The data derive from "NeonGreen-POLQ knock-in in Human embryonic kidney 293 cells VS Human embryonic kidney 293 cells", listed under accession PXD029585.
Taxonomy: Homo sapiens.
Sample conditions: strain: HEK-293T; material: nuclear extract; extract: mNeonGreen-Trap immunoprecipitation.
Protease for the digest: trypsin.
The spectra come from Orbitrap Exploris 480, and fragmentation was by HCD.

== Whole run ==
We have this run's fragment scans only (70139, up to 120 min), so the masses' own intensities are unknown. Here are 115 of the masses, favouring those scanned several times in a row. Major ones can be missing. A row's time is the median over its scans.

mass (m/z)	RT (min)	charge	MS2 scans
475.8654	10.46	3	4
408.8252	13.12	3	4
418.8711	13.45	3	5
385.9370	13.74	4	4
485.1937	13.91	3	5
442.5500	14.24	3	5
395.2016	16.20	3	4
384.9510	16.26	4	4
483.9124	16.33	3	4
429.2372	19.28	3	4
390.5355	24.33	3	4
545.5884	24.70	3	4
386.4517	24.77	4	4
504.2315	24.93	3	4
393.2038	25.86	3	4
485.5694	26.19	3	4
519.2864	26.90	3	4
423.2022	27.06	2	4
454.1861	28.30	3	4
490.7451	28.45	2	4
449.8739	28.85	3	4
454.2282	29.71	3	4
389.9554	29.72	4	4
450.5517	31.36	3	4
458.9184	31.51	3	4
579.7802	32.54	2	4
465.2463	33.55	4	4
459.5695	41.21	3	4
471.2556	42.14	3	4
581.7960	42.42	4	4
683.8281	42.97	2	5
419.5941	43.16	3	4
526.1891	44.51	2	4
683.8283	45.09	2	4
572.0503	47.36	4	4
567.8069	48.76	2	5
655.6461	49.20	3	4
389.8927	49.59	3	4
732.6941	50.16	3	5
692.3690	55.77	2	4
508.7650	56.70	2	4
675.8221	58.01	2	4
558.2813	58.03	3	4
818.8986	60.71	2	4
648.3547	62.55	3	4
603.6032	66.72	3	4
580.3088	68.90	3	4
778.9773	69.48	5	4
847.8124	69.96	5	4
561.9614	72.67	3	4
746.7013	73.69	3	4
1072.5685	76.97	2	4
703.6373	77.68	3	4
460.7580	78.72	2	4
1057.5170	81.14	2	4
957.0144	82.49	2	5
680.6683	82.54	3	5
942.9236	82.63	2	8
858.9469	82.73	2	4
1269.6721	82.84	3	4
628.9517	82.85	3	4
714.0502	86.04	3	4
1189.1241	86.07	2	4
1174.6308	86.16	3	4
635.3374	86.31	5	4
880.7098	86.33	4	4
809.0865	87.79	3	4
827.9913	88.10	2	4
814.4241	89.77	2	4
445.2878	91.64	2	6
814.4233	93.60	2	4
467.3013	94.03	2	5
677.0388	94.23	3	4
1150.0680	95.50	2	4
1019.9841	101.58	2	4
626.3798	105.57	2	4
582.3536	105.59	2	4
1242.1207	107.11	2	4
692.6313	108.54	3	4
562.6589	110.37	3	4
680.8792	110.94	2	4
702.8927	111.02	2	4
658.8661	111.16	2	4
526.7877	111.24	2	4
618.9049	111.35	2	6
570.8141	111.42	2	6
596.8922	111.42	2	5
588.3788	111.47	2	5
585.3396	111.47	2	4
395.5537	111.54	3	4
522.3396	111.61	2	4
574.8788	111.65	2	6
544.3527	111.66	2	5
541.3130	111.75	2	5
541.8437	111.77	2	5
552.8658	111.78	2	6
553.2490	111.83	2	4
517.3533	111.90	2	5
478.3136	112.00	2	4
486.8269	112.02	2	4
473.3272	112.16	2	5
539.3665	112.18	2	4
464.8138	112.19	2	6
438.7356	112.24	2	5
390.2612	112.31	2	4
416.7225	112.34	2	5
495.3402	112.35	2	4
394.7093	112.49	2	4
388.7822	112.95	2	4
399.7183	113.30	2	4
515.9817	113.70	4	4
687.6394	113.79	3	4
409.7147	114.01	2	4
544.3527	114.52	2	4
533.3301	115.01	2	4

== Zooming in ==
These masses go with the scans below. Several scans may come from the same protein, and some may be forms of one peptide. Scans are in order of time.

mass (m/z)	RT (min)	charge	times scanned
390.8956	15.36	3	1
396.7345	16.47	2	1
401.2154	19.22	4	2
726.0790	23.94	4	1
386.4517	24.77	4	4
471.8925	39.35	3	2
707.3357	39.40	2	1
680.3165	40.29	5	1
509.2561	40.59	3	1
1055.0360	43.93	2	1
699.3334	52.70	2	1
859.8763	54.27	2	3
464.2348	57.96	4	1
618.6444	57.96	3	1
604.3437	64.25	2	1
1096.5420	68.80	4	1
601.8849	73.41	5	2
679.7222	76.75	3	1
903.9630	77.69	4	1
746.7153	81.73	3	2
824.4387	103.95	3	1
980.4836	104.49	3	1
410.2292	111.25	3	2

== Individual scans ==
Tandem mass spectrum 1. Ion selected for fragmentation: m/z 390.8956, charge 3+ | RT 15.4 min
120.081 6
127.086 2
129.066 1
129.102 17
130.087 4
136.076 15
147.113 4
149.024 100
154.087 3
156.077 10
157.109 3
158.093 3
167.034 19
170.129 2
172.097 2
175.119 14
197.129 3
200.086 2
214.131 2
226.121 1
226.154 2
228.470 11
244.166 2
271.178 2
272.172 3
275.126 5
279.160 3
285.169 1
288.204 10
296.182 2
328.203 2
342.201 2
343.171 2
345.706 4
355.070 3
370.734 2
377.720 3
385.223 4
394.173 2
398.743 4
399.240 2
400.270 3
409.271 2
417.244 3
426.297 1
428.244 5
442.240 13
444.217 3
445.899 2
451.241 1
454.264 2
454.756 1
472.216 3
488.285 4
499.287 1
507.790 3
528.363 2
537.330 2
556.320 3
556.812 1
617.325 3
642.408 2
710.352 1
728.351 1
Matches:
  RRLQEAELR, probability 99%
Identified fragments:
157.11  b2(2+)
158.09  y1-NH3
175.12  y1
271.18  y2-NH3
288.20  y2
296.18  b2-NH3
342.20  b5(2+)
377.72  b6(2+)
385.22  parent-NH3(3+)
399.24  y3-H2O
409.27  b3-NH3
417.24  y3
426.30  b3
442.24  b7(2+)
488.29  y4
507.79  y8(2+)
537.33  b4-NH3
617.33  y5
728.35  y6-NH3
Probable second peptide in the scan: GREEYEGPNKKPR (4+), giving b2 214.13, y2 272.17, b3 343.17, y3 400.27, b4 472.22, y4 528.36, y5 642.41

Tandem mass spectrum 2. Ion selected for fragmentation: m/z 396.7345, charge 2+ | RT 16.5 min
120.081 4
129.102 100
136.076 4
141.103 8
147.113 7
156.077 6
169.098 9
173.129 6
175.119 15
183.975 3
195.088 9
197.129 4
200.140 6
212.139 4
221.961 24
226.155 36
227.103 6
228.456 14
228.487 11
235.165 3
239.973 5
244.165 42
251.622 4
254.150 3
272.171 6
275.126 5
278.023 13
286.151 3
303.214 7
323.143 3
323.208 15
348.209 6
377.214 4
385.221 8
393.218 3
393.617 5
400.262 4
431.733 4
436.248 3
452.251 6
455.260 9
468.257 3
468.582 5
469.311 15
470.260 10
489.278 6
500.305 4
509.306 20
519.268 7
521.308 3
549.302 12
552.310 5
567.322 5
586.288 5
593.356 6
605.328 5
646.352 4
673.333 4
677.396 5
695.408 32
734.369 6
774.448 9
Matches:
  PKPEPPK, probability 75%
Identified fragments:
129.10  y1-H2O
147.11  y1
226.16  b2
244.17  y2
323.21  b3
348.21  y6(2+)
452.25  b4
470.26  y4
521.31  a5
549.30  b5
646.35  b6
677.40  y6-H2O
695.41  y6

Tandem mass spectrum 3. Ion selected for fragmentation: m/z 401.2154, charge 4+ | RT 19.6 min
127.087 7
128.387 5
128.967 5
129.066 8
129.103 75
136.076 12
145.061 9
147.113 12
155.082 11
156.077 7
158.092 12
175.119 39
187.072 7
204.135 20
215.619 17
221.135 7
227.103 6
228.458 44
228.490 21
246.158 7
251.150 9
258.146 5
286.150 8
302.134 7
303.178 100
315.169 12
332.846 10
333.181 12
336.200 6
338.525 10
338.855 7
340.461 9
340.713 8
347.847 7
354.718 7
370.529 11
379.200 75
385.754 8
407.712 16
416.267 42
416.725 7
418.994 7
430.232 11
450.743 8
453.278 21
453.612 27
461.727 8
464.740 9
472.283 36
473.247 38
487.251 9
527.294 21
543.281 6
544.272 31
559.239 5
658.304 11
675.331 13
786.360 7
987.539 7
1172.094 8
Matches:
  KLHISHDNIGGPEGK, probability 99%
Identified fragments:
127.09  b3(3+)
129.10  y1-H2O
147.11  y1
204.14  y2
215.62  y4(2+)
315.17  y3-H2O
333.18  y3
407.71  b7-NH3(2+)
430.23  y4
464.74  b8-NH3(2+)
473.25  b8(2+)
487.25  y5
544.27  y6

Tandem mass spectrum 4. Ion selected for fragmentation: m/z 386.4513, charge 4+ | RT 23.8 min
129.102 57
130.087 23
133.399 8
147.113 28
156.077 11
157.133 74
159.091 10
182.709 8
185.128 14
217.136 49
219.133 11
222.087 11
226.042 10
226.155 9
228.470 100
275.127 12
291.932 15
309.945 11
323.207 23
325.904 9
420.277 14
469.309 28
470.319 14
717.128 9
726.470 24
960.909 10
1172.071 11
Matches: not identified

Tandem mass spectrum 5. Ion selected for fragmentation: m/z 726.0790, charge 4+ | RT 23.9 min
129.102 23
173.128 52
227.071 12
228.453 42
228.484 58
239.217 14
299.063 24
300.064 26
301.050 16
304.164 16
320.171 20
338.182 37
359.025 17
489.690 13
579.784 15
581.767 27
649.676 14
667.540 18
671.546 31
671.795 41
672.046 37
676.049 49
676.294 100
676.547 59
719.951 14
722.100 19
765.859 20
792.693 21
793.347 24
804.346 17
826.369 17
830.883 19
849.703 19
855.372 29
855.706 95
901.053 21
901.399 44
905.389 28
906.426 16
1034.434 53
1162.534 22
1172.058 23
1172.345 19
Matches:
  SLHSVSEERTDEMTHKETNEQEER, probability 90%
Identified fragments:
173.13  a2
304.16  y2
320.17  b3-H2O
338.18  b3
581.77  y9(2+)
676.05  y22(4+)
676.29  y22(4+)+i
676.55  y22(4+)+2i
793.35  y19(3+)
804.35  y6
826.37  y20(3+)
855.37  y21(3+)
901.05  y22(3+)
905.39  y7
1034.43  y8
1162.53  y9

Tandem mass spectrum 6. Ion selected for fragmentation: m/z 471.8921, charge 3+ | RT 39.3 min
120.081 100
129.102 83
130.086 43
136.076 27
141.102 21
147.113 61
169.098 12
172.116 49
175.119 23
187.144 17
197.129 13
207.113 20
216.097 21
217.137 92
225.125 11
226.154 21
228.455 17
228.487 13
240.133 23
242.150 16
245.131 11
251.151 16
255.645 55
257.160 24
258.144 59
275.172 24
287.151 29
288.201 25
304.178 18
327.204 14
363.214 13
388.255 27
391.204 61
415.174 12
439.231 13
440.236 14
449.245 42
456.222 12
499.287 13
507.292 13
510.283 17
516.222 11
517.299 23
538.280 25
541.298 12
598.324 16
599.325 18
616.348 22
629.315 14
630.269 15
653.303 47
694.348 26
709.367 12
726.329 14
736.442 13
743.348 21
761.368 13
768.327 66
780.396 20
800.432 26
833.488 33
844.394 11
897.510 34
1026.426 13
Matches:
  FRSFDDEEIQK, probability 99%
Identified fragments:
120.08  immonium F
129.10  y1-H2O
130.09  y1-NH3
147.11  y1
257.16  y2-H2O
258.14  y2-NH3
275.17  y2
287.15  b2-NH3
304.18  b2
363.21  a3
388.26  y3
391.20  b3
499.29  y4-H2O
510.28  a4
517.30  y4
538.28  b4
629.32  y5-NH3
653.30  b5
743.35  y6-H2O
761.37  y6
768.33  b6
1026.43  b8

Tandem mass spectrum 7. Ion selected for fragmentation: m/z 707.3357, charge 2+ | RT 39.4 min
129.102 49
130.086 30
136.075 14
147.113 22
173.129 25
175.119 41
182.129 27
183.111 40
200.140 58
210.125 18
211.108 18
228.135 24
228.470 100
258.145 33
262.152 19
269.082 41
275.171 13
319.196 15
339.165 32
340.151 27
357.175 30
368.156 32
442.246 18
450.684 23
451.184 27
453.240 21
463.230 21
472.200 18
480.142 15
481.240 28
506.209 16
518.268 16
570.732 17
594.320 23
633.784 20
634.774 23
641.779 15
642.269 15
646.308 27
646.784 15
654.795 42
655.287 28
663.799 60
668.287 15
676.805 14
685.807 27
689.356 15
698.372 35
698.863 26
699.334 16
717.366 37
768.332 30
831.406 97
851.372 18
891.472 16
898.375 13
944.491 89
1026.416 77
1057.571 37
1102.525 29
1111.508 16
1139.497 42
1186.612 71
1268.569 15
Same neutral mass as scan 6, at another charge and at about the same time. Recurring here: scan 6's b6, b8, y1 and y2.
Matches:
  FRSFDDEEIQK, probability 90%
Identified fragments:
129.10  y1-H2O
130.09  y1-NH3
147.11  y1
258.15  y2-NH3
275.17  y2
768.33  b6
1026.42  b8
1111.51  a9
1139.50  b9
Probable second peptide in the scan: QVEILNAQQQSR (2+), giving y1 175.12, b2 228.14, y2 262.15, b3 357.18, y4 518.27, y6 717.37, y7 831.41, y8 944.49, y9 1057.57, y10 1186.61

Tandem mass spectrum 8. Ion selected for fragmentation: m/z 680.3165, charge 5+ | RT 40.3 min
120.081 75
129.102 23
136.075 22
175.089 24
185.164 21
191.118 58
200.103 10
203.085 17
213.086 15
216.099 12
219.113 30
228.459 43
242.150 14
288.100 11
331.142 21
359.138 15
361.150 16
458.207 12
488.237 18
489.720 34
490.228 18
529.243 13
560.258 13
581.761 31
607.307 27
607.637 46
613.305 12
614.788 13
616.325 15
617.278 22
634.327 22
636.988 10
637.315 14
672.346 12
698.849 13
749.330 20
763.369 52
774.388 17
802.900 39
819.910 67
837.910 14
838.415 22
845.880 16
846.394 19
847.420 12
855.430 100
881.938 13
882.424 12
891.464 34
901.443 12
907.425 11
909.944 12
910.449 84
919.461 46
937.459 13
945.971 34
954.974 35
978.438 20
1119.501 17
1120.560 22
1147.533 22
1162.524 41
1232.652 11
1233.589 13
Matches:
  YSQPATSTHSPQPDPLPCSAVAPSPGSDSHHGGK, probability 60%
Identified fragments:
129.10  y1-H2O
136.08  immonium Y
361.15  b3-H2O
458.21  b4-H2O
489.72  y10(2+)
529.24  b5-H2O
581.76  y12(2+)
617.28  y13(2+)
749.33  b14(2+)
845.88  y18(2+)
978.44  y10
1162.52  y12

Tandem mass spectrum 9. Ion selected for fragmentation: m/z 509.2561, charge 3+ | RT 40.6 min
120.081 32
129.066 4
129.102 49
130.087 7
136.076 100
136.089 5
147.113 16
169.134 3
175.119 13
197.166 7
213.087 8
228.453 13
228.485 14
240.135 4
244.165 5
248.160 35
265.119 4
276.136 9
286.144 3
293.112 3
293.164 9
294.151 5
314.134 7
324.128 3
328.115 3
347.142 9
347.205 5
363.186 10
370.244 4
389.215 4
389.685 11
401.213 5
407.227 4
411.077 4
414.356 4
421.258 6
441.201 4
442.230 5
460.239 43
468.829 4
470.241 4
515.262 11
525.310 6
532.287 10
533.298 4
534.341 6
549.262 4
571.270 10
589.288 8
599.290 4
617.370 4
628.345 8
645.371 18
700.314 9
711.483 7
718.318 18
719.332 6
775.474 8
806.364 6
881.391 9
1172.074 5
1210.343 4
Matches:
  KQFQLYEEPDTK, probability 99%
Identified fragments:
120.08  b2-H2O(2+)
129.10  y1-H2O
130.09  y1-NH3
136.08  immonium Y
147.11  y1
213.09  internal PD
240.14  b2-NH3
248.16  y2
265.12  internal YE-CO
276.14  internal QF
286.14  y5-H2O(2+)
293.11  internal YE
314.13  internal PDT
363.19  y3
389.22  internal FQL
441.20  y7(2+)
442.23  y4-H2O
460.24  y4
515.26  b4-NH3
532.29  b4
571.27  y5-H2O
589.29  y5
628.35  b5-NH3
645.37  b5
700.31  y6-H2O
718.32  y6
881.39  y7

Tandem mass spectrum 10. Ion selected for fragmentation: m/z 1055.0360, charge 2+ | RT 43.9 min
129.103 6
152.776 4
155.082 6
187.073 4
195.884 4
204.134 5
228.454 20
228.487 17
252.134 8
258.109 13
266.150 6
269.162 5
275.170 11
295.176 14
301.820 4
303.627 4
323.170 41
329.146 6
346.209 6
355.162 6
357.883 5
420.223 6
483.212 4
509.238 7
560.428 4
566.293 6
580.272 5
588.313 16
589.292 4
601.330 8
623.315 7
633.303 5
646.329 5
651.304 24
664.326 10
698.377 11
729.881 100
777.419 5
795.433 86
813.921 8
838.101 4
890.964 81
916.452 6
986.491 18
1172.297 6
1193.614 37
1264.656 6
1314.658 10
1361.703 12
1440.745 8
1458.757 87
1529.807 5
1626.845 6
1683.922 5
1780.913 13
Matches:
  GEAAPGPAPPAPEATPPPASAAGK, probability 99%
Identified fragments:
129.10  y1-H2O
155.08  internal PG
187.07  b2
204.13  y2
252.13  internal PGP
258.11  b3
266.15  internal PAP
275.17  y3
323.17  internal APGP
329.15  b4
346.21  y4
420.22  internal PGPAP
483.21  b6
580.27  b7
588.31  y13-H2O(2+)
601.33  y7
623.32  a8
633.30  b8-H2O
651.30  b8
698.38  y8
729.88  y16(2+)
777.42  y9-H2O
795.43  y9
813.92  y18(2+)
890.96  y20(2+)
916.45  b11
1193.61  y13
1264.66  y14
1361.70  y15
1440.75  y16-H2O
1458.76  y16
1529.81  y17
1626.85  y18
1780.91  y20

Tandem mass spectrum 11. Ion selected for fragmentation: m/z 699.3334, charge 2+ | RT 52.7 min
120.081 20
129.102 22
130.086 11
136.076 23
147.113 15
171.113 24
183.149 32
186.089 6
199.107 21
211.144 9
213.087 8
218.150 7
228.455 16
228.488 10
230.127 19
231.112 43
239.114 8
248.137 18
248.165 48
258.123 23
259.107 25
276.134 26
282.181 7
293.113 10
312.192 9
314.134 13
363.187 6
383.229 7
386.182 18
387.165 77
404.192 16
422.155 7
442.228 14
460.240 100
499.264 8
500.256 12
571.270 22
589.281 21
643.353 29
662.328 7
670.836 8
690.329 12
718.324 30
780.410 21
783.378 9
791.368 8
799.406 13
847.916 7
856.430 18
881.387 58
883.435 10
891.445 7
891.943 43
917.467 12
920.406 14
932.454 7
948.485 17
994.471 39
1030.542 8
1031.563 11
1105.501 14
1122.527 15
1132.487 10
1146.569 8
Against scan 9, this peptide measures about 128.09 Da lighter. Recurring here: scan 9's y1, y3, y4, y5, y6 and y7. Moved by the same mass: scan 9's b4 to 404.19 (b3 here).
Matches:
  QFQLYEEPDTK, probability 99%
Identified fragments:
120.08  immonium F
129.10  y1-H2O
130.09  y1-NH3
136.08  immonium Y
147.11  y1
213.09  internal PD
248.14  a2
258.12  b2-H2O
259.11  b2-NH3
276.13  b2
293.11  internal YE
314.13  internal PDT
363.19  y3
386.18  b3-H2O
387.17  b3-NH3
404.19  b3
422.16  internal YEE
442.23  y4-H2O
460.24  y4
499.26  b4-H2O
571.27  y5-H2O
589.28  y5
662.33  b5-H2O
690.33  parent-H2O(2+)
718.32  y6
791.37  b6-H2O
881.39  y7
920.41  b7-H2O
994.47  y8
1105.50  y9-NH3
1122.53  y9
1132.49  b9-H2O

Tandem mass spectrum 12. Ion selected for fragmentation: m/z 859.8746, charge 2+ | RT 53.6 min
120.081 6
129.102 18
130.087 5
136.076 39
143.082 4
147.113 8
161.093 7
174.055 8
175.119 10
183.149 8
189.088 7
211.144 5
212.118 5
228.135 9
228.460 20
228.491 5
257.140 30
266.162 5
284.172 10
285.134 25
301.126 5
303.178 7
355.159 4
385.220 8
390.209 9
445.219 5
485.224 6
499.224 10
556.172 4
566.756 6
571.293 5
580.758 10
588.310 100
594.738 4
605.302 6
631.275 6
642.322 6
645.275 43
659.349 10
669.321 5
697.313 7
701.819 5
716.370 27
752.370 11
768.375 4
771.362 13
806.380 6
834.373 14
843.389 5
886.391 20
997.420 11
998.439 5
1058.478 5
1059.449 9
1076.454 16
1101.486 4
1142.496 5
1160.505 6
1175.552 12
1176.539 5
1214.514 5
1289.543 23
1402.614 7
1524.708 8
Matches: no reliable match

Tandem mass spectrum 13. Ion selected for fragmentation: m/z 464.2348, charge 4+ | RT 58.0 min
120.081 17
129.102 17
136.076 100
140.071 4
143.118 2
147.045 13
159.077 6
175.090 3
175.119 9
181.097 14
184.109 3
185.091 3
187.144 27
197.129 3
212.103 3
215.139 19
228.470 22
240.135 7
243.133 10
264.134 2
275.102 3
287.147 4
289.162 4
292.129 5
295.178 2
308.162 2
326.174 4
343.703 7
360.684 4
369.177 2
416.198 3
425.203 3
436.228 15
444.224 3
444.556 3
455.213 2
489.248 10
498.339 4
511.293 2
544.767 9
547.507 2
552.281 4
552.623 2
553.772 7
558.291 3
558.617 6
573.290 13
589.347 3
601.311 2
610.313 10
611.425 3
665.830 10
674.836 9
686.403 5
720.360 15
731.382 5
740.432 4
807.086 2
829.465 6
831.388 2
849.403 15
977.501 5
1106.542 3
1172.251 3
Matches:
  YQTLELEKEFHFNR, probability 99%
Identified fragments:
120.08  immonium F
136.08  immonium Y
175.12  y1
187.14  internal TL-CO
197.13  internal TL-H2O
215.14  internal TL
243.13  internal LE
264.13  a2
275.10  b2-NH3
287.15  y4(2+)
289.16  y2
292.13  b2
360.68  y5(2+)
416.20  y6-H2O(2+)
425.20  y6(2+)
436.23  y3
489.25  y7(2+)
544.77  y8-H2O(2+)
553.77  y8(2+)
573.29  y4
601.31  y9-H2O(2+)
610.31  y9(2+)
665.83  y10-H2O(2+)
674.84  y10(2+)
720.36  y5
731.38  y11(2+)
831.39  y6-H2O
849.40  y6
977.50  y7
1106.54  y8

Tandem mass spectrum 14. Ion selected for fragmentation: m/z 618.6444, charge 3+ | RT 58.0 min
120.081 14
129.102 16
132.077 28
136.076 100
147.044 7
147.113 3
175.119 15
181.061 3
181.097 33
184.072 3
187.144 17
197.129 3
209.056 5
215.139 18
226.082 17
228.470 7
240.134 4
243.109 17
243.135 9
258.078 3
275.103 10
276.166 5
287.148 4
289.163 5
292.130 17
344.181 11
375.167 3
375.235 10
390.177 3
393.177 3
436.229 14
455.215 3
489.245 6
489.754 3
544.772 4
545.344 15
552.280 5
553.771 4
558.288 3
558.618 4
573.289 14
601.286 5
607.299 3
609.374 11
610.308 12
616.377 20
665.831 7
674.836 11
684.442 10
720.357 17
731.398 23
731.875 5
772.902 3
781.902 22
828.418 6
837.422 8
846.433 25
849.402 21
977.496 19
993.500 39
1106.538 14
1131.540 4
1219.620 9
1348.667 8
Same neutral mass as scan 13, in a different charge state and at about the same time. The peaks in common include scan 13's y4, y4(2+), y5, y6, y7, y8, y8(2+) and y10(2+).
Matches:
  YQTLELEKEFHFNR, probability 99%
Identified fragments:
120.08  immonium F
136.08  immonium Y
175.12  y1
187.14  internal TL-CO
197.13  internal TL-H2O
215.14  internal TL
243.14  internal LE
275.10  b2-NH3
287.15  y4(2+)
289.16  y2
292.13  b2
344.18  internal TLE
375.17  b3-H2O
393.18  b3
436.23  y3
544.77  y8-H2O(2+)
553.77  y8(2+)
573.29  y4
665.83  y10-H2O(2+)
674.84  y10(2+)
720.36  y5
772.90  y12-H2O(2+)
781.90  y12(2+)
837.42  y13-NH3(2+)
849.40  y6
977.50  y7
1106.54  y8
1219.62  y9
1348.67  y10

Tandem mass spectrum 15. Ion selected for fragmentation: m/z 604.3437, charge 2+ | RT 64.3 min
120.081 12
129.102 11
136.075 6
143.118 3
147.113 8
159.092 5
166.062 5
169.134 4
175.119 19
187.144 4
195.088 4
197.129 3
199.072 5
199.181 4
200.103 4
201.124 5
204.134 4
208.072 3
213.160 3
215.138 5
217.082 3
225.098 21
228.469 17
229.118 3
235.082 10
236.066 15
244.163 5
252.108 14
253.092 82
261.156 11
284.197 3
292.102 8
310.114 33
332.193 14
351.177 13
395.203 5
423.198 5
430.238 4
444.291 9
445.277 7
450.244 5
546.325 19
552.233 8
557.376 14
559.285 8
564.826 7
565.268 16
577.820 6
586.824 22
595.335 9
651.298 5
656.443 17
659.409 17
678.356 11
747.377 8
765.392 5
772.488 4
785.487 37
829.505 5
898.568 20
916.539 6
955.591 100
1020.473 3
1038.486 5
Matches:
  DHGLEVLGLVR, probability 99%
Identified fragments:
175.12  y1
195.09  internal HG
201.12  internal EV-CO
213.16  internal VL
225.10  a2
229.12  internal EV
235.08  b2-H2O
253.09  b2
284.20  internal LGL
292.10  b3-H2O
310.11  b3
395.20  a4
423.20  b4
444.29  y4
557.38  y5
595.34  parent-H2O(2+)
656.44  y6
785.49  y7
898.57  y8
955.59  y9
Probable second peptide in the scan: NHVVDISESGLITIAGGK (3+), giving y1 147.11, y2 204.13, b2 252.11, y3 261.16, y4 332.19, b3 351.18, y5 445.28, b4 450.24, y6 546.33, b5 565.27, y7 659.41, b6 678.36, b7 765.39, y8 772.49, y10 916.54, b10 1038.49

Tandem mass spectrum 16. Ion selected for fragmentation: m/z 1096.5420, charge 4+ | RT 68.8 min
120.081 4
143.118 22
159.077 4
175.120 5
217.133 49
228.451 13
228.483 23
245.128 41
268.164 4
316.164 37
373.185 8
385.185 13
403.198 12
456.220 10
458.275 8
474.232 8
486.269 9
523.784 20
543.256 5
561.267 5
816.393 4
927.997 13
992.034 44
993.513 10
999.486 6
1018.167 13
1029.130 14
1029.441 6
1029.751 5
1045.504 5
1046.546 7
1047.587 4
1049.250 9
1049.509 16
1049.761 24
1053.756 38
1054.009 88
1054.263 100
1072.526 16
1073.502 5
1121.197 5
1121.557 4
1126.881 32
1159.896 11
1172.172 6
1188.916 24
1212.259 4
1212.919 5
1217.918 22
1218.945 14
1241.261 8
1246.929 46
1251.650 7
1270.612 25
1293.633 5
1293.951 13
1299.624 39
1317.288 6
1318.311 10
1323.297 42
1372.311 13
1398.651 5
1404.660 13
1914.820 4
Matches:
  GIPFASASSSVYYGSYSRPYGSDKPWPSLLDKEREESLR as its M+1 isotope, probability 99%
Identified fragments:
120.08  immonium F
143.12  a2
159.08  internal AS
175.12  y1
217.13  internal PF-CO
245.13  internal PF
268.16  b3
316.16  internal PFA
403.20  internal PFAS
458.28  a5
474.23  internal PFASA
486.27  b5
523.78  y8(2+)
561.27  internal PFASAS
928.00  y15(2+)
992.03  y16(2+)
1018.17  y26(3+)
1046.55  y8
1053.76  y37(4+)
1054.01  y37(4+)+i
1054.26  y37(4+)+2i
1072.53  y27(3+)
1121.56  y19(2+)
1126.88  y28(3+)
1159.90  y29(3+)
1188.92  y30(3+)
1217.92  y31(3+)
1246.93  y32(3+)
1251.65  y21(2+)
1270.61  y33(3+)
1293.63  b35(3+)
1299.62  y34(3+)
1323.30  y35(3+)
1372.31  y36(3+)
1404.66  y37(3+)

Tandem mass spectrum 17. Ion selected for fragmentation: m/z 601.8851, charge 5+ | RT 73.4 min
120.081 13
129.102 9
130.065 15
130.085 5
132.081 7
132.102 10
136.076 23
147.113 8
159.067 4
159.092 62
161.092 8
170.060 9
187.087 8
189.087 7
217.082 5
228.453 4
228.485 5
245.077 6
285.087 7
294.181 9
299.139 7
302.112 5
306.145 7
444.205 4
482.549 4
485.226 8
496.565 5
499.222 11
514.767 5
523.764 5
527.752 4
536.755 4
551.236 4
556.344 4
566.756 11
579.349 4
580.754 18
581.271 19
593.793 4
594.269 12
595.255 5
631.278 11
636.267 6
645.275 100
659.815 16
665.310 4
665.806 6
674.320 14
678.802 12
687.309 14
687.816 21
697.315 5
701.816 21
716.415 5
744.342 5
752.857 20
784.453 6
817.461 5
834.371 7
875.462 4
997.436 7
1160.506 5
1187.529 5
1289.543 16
Matches: not identified

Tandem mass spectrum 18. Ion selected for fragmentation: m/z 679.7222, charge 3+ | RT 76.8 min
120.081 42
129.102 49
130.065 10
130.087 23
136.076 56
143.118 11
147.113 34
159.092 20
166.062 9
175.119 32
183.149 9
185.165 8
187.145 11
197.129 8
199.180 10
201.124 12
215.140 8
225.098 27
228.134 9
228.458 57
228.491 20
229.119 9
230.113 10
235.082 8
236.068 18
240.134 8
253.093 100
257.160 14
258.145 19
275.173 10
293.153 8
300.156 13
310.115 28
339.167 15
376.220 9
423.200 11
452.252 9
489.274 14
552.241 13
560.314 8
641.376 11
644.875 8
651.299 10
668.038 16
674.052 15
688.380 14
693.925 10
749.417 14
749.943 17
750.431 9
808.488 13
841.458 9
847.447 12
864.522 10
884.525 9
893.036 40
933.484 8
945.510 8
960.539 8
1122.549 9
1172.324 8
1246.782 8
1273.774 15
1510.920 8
Compared with scan 15, the neutral mass is about 829.47 Da heavier. Shared peaks include that scan's b2, b3 and b4. Moved by the same mass: that scan's y4 to 1273.77 (y11 here).
Matches:
  DHGLEVLGLVRVPLYTQK, probability 99%
Identified fragments:
129.10  y1-H2O
130.09  y1-NH3
136.08  immonium Y
147.11  y1
197.13  internal VP
201.12  internal EV-CO
225.10  a2
229.12  internal EV
230.11  internal TQ
235.08  b2-H2O
253.09  b2
257.16  y2-H2O
258.15  y2-NH3
275.17  y2
300.16  internal GLE
310.12  b3
376.22  y3
423.20  b4
552.24  b5
641.38  y17(3+)
644.88  b12(2+)
651.30  b6
674.05  parent-NH3(3+)
693.93  y12(2+)
749.42  y6
749.94  b14(2+)
864.52  y15(2+)
884.53  y16-NH3(2+)
893.04  y16(2+)
1273.77  y11

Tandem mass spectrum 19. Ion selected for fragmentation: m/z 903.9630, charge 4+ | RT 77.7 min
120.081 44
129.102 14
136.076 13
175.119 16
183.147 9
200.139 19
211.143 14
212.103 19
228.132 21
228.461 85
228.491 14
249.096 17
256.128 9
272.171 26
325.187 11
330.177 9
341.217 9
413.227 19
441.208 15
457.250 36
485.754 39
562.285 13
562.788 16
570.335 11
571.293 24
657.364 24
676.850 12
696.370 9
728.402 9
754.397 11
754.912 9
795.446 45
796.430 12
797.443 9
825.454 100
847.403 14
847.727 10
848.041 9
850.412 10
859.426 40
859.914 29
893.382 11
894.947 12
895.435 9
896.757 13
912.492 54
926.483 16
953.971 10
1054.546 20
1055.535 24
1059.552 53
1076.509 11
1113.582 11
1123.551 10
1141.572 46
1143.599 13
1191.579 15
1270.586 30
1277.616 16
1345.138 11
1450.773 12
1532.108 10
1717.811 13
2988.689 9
Matches:
  RQPNISVMQSPLVGVTSTPGTGQSMFSPASIGQPR, probability 99%
Identified fragments:
120.08  immonium F
175.12  y1
183.15  internal PL-CO
200.14  internal NI-CO
211.14  internal PL
212.10  internal PN
228.13  internal NI
256.13  internal TPG
272.17  y2
325.19  internal PNI
413.23  y8(2+)
441.21  internal PGTGQ
457.25  y4
562.29  b10-H2O(2+)
562.79  b10-NH3(2+)
570.34  y5
571.29  b10(2+)
657.36  y6
696.37  b6
728.40  y7
754.40  b14(2+)
795.45  b7
825.45  y8
850.41  y17-H2O(2+)
859.43  y17(2+)
912.49  y9
926.48  b8
1054.55  b9
1059.55  y10
1113.58  a10
1123.55  b10-H2O
1141.57  b10
1277.62  y12
1450.77  b13
1717.81  y17

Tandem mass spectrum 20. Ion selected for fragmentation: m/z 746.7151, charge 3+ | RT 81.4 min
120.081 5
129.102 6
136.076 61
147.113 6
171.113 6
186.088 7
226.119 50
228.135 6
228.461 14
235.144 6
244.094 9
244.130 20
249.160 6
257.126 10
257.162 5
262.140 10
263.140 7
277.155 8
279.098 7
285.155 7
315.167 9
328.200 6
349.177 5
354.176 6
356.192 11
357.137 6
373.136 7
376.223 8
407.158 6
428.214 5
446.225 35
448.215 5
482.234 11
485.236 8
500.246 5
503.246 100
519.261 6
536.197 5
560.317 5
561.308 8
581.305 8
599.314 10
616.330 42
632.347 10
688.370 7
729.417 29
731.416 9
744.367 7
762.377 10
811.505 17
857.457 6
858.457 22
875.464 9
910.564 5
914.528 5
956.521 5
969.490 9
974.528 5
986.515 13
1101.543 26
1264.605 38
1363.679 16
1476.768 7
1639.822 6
Matches:
  GSVAGGAVYLVYDQELLGPSDK, probability 99%
Identified fragments:
129.10  y1-H2O
136.08  immonium Y
147.11  y1
171.11  internal VA
186.09  internal AGG
226.12  b3-H2O
228.14  internal VAG
235.14  internal VY-CO
244.09  internal DQ
244.13  b3
249.16  internal YL-CO
257.13  internal AGGA
262.14  y2
263.14  internal VY
277.16  internal YL
279.10  internal YD
285.16  internal VAGG
315.17  b4
354.18  b5-H2O
373.14  internal DQE
376.22  internal VYL
407.16  internal YDQ
428.21  y4-H2O
446.23  y4
482.23  b7-H2O
485.24  y5-H2O
500.25  b7
503.25  y5
536.20  internal YDQE
581.31  b8-H2O
599.31  b8
616.33  y6
729.42  y7
744.37  b9-H2O
762.38  b9
857.46  b10-H2O
858.46  y8
875.46  b10
956.52  b11-H2O
969.49  y9-NH3
974.53  b11
986.52  y9
1101.54  y10
1264.61  y11
1363.68  y12
1476.77  y13
1639.82  y14

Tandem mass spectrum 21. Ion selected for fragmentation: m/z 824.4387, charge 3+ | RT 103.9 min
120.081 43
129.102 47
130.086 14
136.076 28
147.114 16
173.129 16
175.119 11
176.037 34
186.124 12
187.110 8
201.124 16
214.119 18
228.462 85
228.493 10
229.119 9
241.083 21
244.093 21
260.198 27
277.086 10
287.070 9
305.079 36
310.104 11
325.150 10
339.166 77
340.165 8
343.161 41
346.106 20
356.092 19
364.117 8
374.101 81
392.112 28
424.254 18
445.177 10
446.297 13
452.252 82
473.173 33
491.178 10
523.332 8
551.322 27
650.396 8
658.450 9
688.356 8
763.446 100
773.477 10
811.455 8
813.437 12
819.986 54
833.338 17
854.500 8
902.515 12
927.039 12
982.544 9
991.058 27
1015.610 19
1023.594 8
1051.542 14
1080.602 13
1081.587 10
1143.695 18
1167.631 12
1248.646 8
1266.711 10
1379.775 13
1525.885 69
Matches: unassigned

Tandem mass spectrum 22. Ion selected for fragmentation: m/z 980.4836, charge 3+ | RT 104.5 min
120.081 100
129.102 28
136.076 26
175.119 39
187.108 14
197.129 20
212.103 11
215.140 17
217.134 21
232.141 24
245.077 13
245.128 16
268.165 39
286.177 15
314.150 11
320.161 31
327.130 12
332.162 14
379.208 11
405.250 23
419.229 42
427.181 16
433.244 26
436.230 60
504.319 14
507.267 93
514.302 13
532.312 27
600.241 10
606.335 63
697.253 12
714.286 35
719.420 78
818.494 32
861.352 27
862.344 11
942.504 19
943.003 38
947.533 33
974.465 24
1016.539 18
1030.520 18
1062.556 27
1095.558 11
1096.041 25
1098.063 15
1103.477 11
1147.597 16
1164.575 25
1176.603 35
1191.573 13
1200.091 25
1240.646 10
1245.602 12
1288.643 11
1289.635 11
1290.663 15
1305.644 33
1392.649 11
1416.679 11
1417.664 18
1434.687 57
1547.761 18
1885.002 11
Matches:
  ITAFVPNDGCLNFIEENDEVLVAGFGR, probability 99%
Identified fragments:
120.08  immonium F
175.12  y1
197.13  b2-H2O
212.10  internal PN
215.14  b2
232.14  y2
245.08  internal DE
268.17  b3-H2O
286.18  b3
320.16  internal TAF
327.13  internal PND
379.21  y3
405.25  a4
419.23  internal TAFV
433.24  b4
436.23  y4
504.32  a5
507.27  y5
514.30  b5-H2O
532.31  b5
600.24  internal PNDGCL
606.34  y6
719.42  y7
818.49  y8
947.53  y9
974.47  parent-H2O(3+)
1062.56  y10
1176.60  y11
1245.60  b12
1305.64  y12
1392.65  b13
1416.68  y13-H2O
1417.66  y13-NH3
1434.69  y13
1547.76  y14

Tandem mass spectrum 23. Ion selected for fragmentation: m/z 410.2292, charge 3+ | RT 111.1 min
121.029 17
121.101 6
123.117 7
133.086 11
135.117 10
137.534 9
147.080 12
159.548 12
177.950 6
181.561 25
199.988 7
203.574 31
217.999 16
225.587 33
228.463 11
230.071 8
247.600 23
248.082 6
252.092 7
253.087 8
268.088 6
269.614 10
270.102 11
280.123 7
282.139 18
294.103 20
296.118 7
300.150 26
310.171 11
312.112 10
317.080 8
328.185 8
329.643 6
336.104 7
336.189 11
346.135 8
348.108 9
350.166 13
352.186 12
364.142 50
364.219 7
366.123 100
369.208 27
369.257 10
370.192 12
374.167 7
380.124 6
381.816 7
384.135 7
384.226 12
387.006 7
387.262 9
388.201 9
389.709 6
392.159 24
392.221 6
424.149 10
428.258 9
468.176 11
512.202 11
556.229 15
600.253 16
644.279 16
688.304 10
Matches: unassigned

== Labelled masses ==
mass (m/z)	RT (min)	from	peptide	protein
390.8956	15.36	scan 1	RRLQEAELR	AKAP17A
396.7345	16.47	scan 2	PKPEPPK (uncertain)	-
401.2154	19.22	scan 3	KLHISHDNIGGPEGK	HOXA5
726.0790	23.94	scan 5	SLHSVSEERTDEMTHKETNEQEER	AHCTF1
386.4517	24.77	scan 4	no label	-
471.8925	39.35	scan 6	FRSFDDEEIQK	AKAP8
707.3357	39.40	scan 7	FRSFDDEEIQK	AKAP8
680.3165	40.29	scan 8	YSQPATSTHSPQPDPLPCSAVAPSPGSDSHHGGK (uncertain)	HOXA5, if the peptide is right
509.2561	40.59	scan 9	KQFQLYEEPDTK	AKAP8
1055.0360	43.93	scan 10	GEAAPGPAPPAPEATPPPASAAGK	SLX9
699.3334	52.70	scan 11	QFQLYEEPDTK	AKAP8
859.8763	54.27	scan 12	no label	-
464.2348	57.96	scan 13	YQTLELEKEFHFNR	HOXA5 (or a close relative)
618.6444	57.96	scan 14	YQTLELEKEFHFNR	HOXA5 (or a close relative)
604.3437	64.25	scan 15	DHGLEVLGLVR	NUDT16L1 (or a close relative)
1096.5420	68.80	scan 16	GIPFASASSSVYYGSYSRPYGSDKPWPSLLDKEREESLR as its M+1 isotope	NKAP
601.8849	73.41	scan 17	no label	-
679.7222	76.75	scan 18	DHGLEVLGLVRVPLYTQK	NUDT16L1
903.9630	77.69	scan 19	RQPNISVMQSPLVGVTSTPGTGQSMFSPASIGQPR	NUP35
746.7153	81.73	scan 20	GSVAGGAVYLVYDQELLGPSDK	MICOS13
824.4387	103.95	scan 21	no label	-
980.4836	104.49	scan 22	ITAFVPNDGCLNFIEENDEVLVAGFGR	RPS23
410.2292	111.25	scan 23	no label	-

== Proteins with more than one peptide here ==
- Scans 3, 13 and 14: 2 peptides of Homeobox protein Hox-A5 (HOXA5, P20719). These scans cover residues 182-196 and 205-218 of its 270 residues. 1 of the peptides could also come from a close relative. Scan 8 may belong here too.
- Scans 6, 7, 9 and 11: 3 peptides of A-kinase anchor protein 8 (AKAP8, O43823). These scans cover residues 306-317 and 397-407 of its 692 residues.
- Scans 15 and 18: 2 peptides of Tudor-interacting repair regulator protein (NUDT16L1, Q9BRJ7). These scans cover residues 134-151 of its 211 residues. 1 of the peptides could also come from a close relative.